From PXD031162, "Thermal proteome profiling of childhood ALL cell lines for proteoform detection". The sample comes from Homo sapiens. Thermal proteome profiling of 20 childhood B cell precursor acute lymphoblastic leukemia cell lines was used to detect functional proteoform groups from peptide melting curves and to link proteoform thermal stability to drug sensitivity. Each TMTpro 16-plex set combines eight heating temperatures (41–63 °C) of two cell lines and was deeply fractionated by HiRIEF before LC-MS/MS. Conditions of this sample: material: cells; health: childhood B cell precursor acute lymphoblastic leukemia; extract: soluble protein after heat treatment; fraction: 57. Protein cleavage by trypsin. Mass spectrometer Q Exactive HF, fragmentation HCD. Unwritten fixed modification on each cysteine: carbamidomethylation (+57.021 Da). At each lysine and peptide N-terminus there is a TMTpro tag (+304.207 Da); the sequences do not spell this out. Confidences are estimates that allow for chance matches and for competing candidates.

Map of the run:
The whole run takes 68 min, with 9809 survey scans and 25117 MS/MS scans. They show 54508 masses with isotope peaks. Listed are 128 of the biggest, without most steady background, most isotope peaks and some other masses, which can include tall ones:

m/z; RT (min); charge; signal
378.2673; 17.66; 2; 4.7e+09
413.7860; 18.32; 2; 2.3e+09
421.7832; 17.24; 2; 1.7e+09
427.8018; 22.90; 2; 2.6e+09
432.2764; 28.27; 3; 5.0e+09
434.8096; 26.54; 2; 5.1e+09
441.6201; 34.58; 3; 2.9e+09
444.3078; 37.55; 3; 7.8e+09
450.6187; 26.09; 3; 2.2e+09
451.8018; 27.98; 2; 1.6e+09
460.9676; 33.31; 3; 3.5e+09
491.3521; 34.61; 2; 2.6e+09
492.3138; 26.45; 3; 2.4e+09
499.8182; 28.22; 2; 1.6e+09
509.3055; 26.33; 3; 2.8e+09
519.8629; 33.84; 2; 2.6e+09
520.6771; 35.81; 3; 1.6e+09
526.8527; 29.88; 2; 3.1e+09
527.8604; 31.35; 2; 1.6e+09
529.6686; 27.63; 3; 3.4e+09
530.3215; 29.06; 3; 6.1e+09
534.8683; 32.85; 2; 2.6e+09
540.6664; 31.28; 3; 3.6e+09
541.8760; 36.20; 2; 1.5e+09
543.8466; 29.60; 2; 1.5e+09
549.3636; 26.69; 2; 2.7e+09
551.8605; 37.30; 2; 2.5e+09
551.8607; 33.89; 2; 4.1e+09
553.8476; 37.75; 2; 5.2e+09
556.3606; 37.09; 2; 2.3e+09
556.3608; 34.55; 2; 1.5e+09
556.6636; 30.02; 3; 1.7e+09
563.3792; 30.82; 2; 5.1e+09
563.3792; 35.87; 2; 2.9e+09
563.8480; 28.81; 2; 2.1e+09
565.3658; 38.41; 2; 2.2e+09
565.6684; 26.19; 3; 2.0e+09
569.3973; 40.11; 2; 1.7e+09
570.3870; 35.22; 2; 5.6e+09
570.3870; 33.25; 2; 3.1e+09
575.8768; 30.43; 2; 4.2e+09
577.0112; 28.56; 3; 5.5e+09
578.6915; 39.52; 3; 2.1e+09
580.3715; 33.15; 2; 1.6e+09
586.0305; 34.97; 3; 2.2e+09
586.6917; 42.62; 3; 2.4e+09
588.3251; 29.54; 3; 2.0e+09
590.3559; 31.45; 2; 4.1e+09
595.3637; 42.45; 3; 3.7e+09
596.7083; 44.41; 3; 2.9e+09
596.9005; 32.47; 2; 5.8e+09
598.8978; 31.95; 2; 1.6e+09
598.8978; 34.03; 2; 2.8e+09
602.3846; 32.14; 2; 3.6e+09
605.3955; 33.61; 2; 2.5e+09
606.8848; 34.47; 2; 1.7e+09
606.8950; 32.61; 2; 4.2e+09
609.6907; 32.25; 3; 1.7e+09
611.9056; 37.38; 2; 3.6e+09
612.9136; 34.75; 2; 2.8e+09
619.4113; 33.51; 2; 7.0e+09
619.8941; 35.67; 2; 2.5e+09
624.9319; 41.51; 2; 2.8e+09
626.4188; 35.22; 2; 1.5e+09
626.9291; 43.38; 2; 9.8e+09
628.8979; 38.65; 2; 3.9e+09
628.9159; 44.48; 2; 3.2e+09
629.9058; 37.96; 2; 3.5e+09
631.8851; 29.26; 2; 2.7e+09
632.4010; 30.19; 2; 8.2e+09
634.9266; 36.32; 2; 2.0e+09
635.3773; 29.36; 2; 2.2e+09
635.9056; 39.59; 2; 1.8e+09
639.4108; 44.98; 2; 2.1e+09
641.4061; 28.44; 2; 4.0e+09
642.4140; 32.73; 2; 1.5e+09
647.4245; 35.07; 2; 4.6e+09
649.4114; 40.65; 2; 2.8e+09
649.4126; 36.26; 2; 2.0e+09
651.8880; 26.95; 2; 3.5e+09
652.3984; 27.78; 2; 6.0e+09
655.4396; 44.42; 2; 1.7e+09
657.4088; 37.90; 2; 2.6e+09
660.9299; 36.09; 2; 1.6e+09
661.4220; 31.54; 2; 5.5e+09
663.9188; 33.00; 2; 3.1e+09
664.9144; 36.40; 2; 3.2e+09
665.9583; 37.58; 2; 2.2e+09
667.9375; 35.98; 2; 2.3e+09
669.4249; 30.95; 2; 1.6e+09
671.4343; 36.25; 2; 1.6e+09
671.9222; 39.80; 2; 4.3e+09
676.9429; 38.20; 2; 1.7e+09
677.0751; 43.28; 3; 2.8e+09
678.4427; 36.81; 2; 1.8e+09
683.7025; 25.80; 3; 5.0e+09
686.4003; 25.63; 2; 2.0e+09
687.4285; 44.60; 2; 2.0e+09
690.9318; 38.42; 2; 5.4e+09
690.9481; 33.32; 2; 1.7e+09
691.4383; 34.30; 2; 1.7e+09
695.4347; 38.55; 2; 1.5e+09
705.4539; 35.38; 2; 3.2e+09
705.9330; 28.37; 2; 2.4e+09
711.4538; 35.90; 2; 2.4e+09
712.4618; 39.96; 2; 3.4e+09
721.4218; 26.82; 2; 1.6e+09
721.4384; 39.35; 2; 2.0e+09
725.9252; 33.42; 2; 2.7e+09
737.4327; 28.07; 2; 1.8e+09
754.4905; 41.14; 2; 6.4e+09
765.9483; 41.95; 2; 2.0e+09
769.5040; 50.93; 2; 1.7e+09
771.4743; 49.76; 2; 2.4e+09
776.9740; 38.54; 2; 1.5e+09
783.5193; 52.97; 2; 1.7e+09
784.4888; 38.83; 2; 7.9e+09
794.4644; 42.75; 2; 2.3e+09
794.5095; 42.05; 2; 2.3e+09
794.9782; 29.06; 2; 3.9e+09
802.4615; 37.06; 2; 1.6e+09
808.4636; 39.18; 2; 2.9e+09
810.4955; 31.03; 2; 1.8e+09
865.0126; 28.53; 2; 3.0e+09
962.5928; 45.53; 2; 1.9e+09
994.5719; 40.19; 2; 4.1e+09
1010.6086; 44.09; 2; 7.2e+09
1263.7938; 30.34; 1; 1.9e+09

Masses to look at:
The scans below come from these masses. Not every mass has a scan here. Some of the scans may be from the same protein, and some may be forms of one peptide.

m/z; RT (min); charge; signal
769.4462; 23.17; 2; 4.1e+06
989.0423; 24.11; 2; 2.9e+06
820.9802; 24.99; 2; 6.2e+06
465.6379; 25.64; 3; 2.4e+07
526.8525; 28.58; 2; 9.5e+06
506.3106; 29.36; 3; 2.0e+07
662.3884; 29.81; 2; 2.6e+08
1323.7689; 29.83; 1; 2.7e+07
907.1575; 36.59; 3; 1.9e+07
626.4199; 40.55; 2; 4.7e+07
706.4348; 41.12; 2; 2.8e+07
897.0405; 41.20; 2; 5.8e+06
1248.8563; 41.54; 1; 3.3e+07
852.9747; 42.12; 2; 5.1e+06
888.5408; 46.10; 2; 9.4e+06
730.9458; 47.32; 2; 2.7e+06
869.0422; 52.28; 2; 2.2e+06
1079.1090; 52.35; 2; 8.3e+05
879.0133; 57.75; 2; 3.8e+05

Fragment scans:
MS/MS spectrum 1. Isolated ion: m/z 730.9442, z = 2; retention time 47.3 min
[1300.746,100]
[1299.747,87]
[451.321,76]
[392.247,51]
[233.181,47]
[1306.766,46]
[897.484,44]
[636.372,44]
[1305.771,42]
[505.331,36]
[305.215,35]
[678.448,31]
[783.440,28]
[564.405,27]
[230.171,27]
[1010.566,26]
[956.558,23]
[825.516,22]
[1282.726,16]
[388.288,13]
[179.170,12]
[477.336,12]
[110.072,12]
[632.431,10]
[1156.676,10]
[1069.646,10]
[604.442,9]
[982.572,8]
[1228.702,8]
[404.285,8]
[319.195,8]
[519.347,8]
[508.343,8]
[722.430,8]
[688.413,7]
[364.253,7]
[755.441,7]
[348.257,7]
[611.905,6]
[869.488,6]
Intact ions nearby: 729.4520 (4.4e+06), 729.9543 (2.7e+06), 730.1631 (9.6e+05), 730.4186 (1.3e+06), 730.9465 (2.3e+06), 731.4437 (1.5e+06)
Call: SIMFNLK - weak; SLMFNLK - weak
Peak annotations, taking the likeliest candidate: 305.215: whole tag | 364.253: a1 | 392.247: b1 | 451.321: y1 | 477.336: a2 | 505.331: b2 | 564.405: y2 | 636.372: b3 | 678.448: y3 | 722.430: parent-NH3^2 | 755.441: a4 | 783.440: b4 | 825.516: y4 | 869.488: a5 | 897.484: b5 | 956.558: y5 | 982.572: a6 | 1010.566: b6 | 1069.646: y6

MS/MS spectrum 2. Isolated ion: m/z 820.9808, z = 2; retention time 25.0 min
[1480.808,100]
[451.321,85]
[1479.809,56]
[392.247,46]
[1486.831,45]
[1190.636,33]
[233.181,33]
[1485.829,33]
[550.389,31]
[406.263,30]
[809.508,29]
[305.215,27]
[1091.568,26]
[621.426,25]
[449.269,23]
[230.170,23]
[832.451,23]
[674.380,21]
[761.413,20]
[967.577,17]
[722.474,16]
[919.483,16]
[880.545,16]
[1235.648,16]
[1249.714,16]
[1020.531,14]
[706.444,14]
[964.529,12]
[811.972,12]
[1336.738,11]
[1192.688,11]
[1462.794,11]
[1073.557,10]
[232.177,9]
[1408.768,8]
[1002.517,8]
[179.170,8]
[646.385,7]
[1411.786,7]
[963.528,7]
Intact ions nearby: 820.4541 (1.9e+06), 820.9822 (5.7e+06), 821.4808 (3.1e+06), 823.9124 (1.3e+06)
Call: SGPQSASTAVK - very strong
Peak annotations: 305.215: whole tag | 392.247: b1 | 449.269: b2 | 451.321: y1 | 550.389: y2 | 621.426: y3 | 646.385: a4 | 674.380: b4 | 722.474: y4 | 761.413: b5 | 809.508: y5 | 811.972: parent-H2O^2 | 832.451: b6 | 880.545: y6 | 919.483: b7 | 967.577: y7 | 1002.517: b8-H2O | 1020.531: b8 | 1073.557: b9-H2O | 1091.568: b9 | 1190.636: b10 | 1192.688: y9 | 1249.714: y10

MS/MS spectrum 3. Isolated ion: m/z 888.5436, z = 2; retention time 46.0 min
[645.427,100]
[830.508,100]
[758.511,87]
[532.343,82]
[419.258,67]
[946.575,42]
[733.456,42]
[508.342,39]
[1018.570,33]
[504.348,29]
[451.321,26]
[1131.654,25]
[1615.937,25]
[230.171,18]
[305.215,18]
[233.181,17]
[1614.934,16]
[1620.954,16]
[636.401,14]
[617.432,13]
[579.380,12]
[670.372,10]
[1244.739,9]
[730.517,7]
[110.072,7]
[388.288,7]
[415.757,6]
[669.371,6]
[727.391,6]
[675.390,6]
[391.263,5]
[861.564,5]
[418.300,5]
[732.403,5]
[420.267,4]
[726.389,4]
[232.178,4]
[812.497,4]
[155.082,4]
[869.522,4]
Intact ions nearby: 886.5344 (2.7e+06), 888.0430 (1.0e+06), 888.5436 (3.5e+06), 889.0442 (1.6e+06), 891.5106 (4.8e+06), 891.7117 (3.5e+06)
Call: NIILMGPPGAGK - very strong
Peak annotations: 155.082: int. GP | 305.215: whole tag | 391.263: a1 | 415.757: y6^2 | 419.258: b1 | 451.321: y1 | 504.348: a2 | 508.342: y2 | 532.343: b2 | 579.380: y3 | 617.432: a3 | 636.401: y4 | 645.427: b3 | 730.517: a4 | 733.456: y5 | 758.511: b4 | 830.508: y6 | 946.575: b6 | 1018.570: y8 | 1131.654: y9 | 1244.739: y10

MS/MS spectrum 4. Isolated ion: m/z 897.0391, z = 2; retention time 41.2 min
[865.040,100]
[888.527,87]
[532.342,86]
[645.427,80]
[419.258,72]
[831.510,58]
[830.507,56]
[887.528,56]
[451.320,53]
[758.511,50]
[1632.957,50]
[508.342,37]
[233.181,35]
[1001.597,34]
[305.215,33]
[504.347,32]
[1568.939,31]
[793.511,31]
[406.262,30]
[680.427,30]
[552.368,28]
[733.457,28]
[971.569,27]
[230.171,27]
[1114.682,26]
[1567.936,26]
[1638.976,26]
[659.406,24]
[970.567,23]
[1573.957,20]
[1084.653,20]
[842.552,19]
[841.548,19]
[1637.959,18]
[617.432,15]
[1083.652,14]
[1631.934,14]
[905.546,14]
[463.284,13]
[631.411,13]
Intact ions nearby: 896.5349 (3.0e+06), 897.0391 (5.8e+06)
Call: NIILM(+15.99)GPPGAGK as its M+1 isotope - very strong
Peak annotations: 305.215: whole tag | 419.258: b1 | 451.320: y1 | 504.347: a2 | 508.342: y2 | 532.342: b2 | 617.432: a3 | 645.427: b3 | 733.457: y5 | 758.511: b4 | 830.507: y6 | 831.510: y6 M+1 | 841.548: b5-CH4SO | 842.552: b5-CH4SO M+1 | 887.528: y7 | 888.527: b5-NH3 | 905.546: b5 | 970.567: y8-CH4SO | 971.569: y8-CH4SO M+1 | 1083.652: y9-CH4SO | 1084.653: y9-CH4SO M+1

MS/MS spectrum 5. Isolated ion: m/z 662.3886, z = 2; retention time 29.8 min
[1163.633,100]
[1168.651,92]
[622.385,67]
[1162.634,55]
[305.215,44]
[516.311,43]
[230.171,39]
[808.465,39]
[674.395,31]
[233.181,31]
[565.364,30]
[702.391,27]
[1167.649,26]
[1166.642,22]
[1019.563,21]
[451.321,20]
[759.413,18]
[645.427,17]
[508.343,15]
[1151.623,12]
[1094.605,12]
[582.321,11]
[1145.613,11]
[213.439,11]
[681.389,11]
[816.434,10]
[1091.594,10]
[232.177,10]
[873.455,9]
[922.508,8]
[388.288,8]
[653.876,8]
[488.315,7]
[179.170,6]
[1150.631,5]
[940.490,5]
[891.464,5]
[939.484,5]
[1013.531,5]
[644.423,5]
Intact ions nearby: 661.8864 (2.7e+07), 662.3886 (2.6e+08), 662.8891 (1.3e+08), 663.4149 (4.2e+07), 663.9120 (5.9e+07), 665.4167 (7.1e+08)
Call: PNWGGGK - very strong
Peak annotations: 305.215: whole tag | 451.321: y1 | 488.315: a2 | 508.343: y2 | 516.311: b2 | 565.364: y3 | 622.385: y4 | 653.876: parent-NH3^2 | 674.395: a3 | 702.391: b3 | 759.413: b4 | 808.465: y5 | 816.434: b5 | 873.455: b6 | 922.508: y6

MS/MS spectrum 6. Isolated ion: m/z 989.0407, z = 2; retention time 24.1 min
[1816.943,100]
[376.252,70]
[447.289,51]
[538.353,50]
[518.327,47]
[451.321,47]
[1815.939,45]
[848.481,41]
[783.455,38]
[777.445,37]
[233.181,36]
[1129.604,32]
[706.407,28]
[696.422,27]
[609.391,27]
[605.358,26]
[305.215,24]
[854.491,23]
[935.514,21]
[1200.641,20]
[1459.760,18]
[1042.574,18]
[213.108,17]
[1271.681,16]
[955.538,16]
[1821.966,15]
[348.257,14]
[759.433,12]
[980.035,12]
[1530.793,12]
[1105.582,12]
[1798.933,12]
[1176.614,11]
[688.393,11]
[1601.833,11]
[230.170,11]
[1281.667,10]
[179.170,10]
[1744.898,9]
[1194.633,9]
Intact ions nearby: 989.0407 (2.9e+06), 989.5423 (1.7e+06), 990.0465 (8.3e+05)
Call: AAASTAASSTASSASK - very strong
Peak annotations: 305.215: whole tag | 348.257: a1 | 376.252: b1 | 447.289: b2 | 451.321: y1 | 518.327: b3 | 538.353: y2 | 605.358: b4 | 609.391: y3 | 688.393: b5-H2O | 696.422: y4 | 706.407: b5 | 759.433: b6-H2O | 777.445: b6 | 783.455: y5 | 848.481: b7 | 854.491: y6 | 935.514: b8 | 955.538: y7 | 980.035: parent-H2O^2 | 1042.574: y8 | 1105.582: b10-H2O | 1129.604: y9 | 1176.614: b11-H2O | 1194.633: b11 | 1200.641: y10 | 1271.681: y11 | 1281.667: b12 | 1459.760: y13 | 1530.793: y14 | 1601.833: y15

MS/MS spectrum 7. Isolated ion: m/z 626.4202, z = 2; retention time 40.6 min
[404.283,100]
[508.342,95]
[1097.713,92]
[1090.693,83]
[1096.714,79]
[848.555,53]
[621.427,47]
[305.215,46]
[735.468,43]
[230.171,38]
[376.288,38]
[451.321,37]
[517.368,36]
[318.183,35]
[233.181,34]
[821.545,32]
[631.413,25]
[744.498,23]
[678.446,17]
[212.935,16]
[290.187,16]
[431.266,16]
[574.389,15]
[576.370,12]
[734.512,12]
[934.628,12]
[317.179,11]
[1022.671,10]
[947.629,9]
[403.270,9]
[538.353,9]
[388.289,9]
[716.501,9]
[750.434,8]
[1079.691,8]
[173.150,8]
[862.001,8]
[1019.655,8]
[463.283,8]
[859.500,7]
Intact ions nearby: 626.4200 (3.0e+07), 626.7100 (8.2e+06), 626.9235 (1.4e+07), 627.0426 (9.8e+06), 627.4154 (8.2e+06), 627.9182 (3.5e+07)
Call: VLGGLGK - very strong
Peak annotations: 305.215: whole tag | 376.288: a1 | 404.283: b1 | 451.321: y1 | 508.342: y2 | 517.368: b2 | 574.389: b3 | 621.427: y3 | 631.413: b4 | 678.446: y4 | 716.501: a5 | 735.468: y5 | 744.498: b5 | 848.555: y6

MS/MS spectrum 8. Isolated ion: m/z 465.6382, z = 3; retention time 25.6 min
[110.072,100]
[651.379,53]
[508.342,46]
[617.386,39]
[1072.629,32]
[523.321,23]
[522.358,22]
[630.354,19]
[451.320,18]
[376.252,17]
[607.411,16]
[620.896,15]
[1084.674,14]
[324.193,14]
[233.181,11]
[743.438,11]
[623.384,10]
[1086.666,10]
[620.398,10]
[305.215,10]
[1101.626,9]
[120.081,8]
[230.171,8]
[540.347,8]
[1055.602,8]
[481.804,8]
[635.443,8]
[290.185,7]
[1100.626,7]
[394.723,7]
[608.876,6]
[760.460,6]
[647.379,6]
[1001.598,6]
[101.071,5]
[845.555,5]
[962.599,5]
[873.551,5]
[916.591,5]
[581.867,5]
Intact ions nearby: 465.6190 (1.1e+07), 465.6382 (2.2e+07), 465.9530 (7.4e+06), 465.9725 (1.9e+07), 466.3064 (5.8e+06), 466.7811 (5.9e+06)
Call: RGEIIAK - strong
Peak annotations: 305.215: whole tag | 324.193: b3^2 | 451.320: y1 | 522.358: y2 | 630.354: b3-NH3 | 635.443: y3 | 647.379: b3 | 743.438: b4-NH3 | 760.460: b4 | 845.555: a5 | 873.551: b5

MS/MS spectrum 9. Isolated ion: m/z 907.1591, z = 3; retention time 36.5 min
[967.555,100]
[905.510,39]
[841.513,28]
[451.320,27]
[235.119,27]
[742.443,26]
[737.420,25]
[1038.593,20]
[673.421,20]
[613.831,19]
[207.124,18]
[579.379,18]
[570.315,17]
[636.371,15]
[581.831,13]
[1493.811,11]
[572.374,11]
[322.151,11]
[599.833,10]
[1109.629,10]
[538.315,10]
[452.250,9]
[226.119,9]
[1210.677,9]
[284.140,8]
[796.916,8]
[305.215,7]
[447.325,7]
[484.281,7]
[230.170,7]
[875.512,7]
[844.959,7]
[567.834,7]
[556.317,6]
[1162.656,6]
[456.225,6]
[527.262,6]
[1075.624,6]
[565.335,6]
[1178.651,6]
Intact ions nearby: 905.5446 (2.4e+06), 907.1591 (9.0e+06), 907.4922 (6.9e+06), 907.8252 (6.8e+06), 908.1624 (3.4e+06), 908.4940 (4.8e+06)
Call: M(+15.99)IATPAPHSPWTAAPQYQK - very strong
Peak annotations: 207.124: int. PH-CO | 226.119: int. PQ | 235.119: int. PH | 284.140: int. PW | 305.215: whole tag | 322.151: int. PHS | 451.320: y1 | 452.250: b1 | 456.225: int. PWTA | 484.281: y5^2 | 527.262: int. PWTAA | 565.335: b2 | 570.315: b8^2 | 572.374: b3-CH4SO | 579.379: y2 | 613.831: b9^2 | 636.371: b3 | 673.421: b4-CH4SO | 737.420: b4 | 742.443: y3 | 796.916: b12-H2O^2 | 841.513: b6-CH4SO | 905.510: b6 | 967.555: y5 | 1038.593: y6 | 1075.624: b8-CH4SO | 1109.629: y7 | 1162.656: b9-CH4SO | 1210.677: y8 | 1493.811: y10

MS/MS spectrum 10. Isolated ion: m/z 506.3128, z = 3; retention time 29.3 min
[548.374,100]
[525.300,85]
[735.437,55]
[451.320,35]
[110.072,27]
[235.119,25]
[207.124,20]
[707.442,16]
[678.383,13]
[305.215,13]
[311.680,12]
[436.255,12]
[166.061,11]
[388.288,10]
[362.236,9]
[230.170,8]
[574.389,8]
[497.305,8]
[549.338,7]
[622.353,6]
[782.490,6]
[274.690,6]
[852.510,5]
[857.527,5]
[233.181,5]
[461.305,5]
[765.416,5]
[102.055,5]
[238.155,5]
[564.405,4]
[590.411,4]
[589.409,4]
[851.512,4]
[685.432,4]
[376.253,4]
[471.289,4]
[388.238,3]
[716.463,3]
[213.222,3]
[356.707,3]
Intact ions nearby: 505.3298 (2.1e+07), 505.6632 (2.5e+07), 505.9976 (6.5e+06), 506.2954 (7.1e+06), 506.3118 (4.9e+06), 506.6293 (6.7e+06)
Call: GYPLPHPK - very strong
Peak annotations: 110.072: imm(H) | 207.124: int. PH-CO | 235.119: int. PH | 274.690: y2^2 | 305.215: whole tag | 362.236: b1 | 451.320: y1 | 497.305: a2 | 525.300: b2 | 548.374: y2 | 622.353: b3 | 685.432: y3 | 707.442: a4 | 735.437: b4 | 782.490: y4

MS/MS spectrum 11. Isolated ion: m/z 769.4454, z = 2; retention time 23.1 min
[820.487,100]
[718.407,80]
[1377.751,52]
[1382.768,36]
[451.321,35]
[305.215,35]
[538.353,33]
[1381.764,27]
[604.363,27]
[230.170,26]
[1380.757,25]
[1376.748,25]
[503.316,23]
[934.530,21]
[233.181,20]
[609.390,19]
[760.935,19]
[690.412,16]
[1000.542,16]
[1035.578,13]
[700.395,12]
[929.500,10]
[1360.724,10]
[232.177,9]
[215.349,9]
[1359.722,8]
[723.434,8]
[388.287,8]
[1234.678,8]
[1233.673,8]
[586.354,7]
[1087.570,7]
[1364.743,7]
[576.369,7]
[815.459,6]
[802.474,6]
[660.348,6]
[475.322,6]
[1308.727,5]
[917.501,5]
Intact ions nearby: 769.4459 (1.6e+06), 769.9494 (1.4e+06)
Call: PTTNPNASK - very strong
Peak annotations: 305.215: whole tag | 451.321: y1 | 475.322: a2 | 503.316: b2 | 538.353: y2 | 576.369: a3 | 586.354: b3-H2O | 604.363: b3 | 609.390: y3 | 690.412: a4 | 700.395: b4-H2O | 718.407: b4 | 723.434: y4 | 760.935: parent-NH3^2 | 802.474: y5-H2O | 815.459: b5 | 820.487: y5 | 917.501: y6-NH3 | 929.500: b6 | 934.530: y6 | 1000.542: b7 | 1035.578: y7 | 1087.570: b8

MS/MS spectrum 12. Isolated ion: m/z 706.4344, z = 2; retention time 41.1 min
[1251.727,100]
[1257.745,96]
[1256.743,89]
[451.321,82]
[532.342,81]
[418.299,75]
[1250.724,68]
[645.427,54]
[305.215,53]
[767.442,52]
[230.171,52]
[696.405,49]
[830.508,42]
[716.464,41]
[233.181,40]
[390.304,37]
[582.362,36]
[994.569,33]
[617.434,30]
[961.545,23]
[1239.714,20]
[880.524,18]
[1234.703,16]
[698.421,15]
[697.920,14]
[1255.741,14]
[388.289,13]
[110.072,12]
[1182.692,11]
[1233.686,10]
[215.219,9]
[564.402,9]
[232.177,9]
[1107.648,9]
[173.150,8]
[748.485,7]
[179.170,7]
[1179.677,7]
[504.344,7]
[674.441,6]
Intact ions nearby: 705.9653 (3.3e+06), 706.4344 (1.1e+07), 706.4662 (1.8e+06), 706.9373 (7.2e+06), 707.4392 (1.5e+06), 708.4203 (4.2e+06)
Call: LNIANMK - very strong
Peak annotations: 305.215: whole tag | 390.304: a1 | 418.299: b1 | 451.321: y1 | 504.344: a2 | 532.342: b2 | 582.362: y2 | 617.434: a3 | 645.427: b3 | 696.405: y3 | 697.920: parent-NH3^2 | 698.421: parent-NH3^2 M+1 | 716.464: b4 | 767.442: y4 | 830.508: b5 | 880.524: y5 | 961.545: b6 | 994.569: y6

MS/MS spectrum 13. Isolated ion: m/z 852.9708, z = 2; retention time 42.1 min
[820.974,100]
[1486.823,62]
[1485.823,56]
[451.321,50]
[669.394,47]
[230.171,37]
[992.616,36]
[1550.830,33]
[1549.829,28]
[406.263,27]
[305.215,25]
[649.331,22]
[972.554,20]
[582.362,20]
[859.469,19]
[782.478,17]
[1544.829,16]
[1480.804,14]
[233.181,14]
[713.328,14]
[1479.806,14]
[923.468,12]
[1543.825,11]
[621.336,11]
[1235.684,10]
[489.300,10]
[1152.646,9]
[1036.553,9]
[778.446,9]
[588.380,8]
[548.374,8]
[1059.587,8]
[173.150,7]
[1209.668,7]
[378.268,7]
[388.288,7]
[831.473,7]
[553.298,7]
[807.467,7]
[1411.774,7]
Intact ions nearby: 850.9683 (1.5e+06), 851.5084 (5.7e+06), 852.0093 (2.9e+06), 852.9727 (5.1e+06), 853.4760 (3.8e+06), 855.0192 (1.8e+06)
Call: TM(+15.99)CPLLSMK - very strong
Peak annotations: 305.215: whole tag | 378.268: a1 | 406.263: b1 | 451.321: y1 | 489.300: b2-CH4SO | 553.298: b2 | 582.362: y2 | 649.331: b3-CH4SO | 669.394: y3 | 713.328: b3 | 782.478: y4 | 820.974: parent-CH4SO^2 | 859.469: b5-CH4SO | 923.468: b5 | 972.554: b6-CH4SO | 992.616: y6 | 1036.553: b6 | 1059.587: b7-CH4SO | 1152.646: y7 | 1235.684: y8-CH4SO

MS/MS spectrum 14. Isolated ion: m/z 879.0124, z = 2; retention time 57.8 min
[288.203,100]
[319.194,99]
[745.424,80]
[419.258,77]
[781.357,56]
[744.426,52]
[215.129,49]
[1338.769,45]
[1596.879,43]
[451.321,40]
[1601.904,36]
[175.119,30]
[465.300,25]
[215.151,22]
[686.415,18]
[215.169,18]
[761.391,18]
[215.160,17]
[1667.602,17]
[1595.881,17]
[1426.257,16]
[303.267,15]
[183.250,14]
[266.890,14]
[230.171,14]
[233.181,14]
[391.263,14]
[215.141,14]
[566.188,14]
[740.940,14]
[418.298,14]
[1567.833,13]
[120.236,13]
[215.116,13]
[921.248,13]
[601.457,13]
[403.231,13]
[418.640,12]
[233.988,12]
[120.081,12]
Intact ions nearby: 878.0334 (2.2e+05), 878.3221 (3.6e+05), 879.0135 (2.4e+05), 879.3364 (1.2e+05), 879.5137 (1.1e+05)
Call: no peptide assigned

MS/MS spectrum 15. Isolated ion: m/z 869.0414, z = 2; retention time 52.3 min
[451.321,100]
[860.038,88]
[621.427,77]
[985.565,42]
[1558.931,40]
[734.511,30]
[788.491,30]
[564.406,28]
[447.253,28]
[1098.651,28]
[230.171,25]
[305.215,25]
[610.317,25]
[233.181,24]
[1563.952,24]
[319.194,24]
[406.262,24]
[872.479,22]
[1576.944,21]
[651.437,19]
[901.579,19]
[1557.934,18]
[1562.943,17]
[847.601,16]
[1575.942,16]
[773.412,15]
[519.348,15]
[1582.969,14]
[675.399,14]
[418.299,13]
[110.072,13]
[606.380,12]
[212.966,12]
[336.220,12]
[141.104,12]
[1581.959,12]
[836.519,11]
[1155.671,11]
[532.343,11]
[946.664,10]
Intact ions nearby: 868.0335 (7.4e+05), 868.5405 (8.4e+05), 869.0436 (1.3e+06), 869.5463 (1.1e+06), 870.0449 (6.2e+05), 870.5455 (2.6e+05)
Call: INE(+14.02)ILSNALK - strong
Peak annotations: 305.215: whole tag | 418.299: b1 | 451.321: y1 | 532.343: b2 | 564.406: y2 | 675.399: b3 | 788.491: b4 | 836.519: y5 | 860.038: parent-H2O^2 | 901.579: b5 | 1155.671: b8-H2O

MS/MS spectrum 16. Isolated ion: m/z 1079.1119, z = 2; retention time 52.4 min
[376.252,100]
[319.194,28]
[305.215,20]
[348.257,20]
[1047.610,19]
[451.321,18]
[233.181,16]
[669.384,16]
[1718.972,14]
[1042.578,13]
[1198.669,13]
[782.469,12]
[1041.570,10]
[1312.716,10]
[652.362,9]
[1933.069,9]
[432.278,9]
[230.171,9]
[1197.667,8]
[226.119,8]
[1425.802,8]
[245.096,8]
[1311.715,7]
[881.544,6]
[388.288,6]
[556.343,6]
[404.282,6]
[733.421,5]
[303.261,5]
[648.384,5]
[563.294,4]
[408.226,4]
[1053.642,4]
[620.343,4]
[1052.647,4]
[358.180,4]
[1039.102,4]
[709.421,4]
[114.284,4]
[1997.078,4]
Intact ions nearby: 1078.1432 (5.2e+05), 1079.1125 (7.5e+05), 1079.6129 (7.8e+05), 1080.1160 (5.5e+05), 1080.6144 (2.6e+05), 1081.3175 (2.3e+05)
Call: APM(+15.99)ILNGVCVIW(+31.99)K - strong
Peak annotations: 245.096: int. PM(+15.99) | 305.215: whole tag | 348.257: a1 | 358.180: int. PM(+15.99)I | 376.252: b1 | 451.321: y1 | 556.343: b3-CH4SO | 620.343: b3 | 652.362: y2-NH3 | 669.384: y2 | 733.421: b4 | 782.469: y3 | 881.544: y4 | 1041.570: y5 | 1042.578: y5 M+1 | 1052.647: b8-CH4SO | 1053.642: b8-CH4SO M+1 | 1197.667: y7 | 1311.715: y8 | 1312.716: y8 M+1

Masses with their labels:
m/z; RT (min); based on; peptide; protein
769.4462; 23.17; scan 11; PTTNPNASK; CSRP1
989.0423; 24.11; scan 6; AAASTAASSTASSASK; DIDO1
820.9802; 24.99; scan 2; SGPQSASTAVK; DIDO1
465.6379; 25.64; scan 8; RGEIIAK; HNRNPM
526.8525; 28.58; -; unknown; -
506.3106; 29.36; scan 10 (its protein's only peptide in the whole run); GYPLPHPK; PRRC2B (rests on one peptide)
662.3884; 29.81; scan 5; PNWGGGK; CSRP1
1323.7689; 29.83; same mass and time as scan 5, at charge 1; PNWGGGK; CSRP1
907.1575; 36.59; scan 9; M(+15.99)IATPAPHSPWTAAPQYQK; GNS
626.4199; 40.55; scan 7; VLGGLGK; NCAPH
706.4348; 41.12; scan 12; LNIANMK; NECAP2
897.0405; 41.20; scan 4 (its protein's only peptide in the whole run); NIILM(+15.99)GPPGAGK as its M+1 isotope; THNSL1 (rests on one peptide)
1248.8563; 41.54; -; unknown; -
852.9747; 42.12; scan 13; TM(+15.99)CPLLSMK; NCAPH
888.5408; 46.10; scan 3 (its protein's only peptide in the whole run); NIILMGPPGAGK; THNSL1 (rests on one peptide)
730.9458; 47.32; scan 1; SIMFNLK (I or L uncertain); DIDO1 (or a close relative)
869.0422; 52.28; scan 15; INE(+14.02)ILSNALK; HNRNPM
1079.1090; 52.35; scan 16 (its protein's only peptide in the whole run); APM(+15.99)ILNGVCVIW(+31.99)K; CBFB (rests on one peptide)
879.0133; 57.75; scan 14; unknown; -

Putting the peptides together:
- Scans 1, 2 and 6: 3 peptides of Death-inducer obliterator 1 (DIDO1, Q9BTC0). These scans cover residues 123-133, 727-733 and 1294-1309 of its 2240 residues. 1 of the peptides could also come from a close relative.
- Scans 5 and 11: 2 peptides of Cysteine and glycine-rich protein 1 (CSRP1, P21291). These scans cover residues 2-8 and 100-108 of its 193 residues.
- Scans 7 and 13: 2 peptides of Condensin complex subunit 2 (NCAPH, Q15003). These scans cover residues 179-185 and 416-424 of its 741 residues.
- Scans 8 and 15: 2 peptides of Heterogeneous nuclear ribonucleoprotein M (HNRNPM, P52272). These scans cover residues 372-388 of its 730 residues.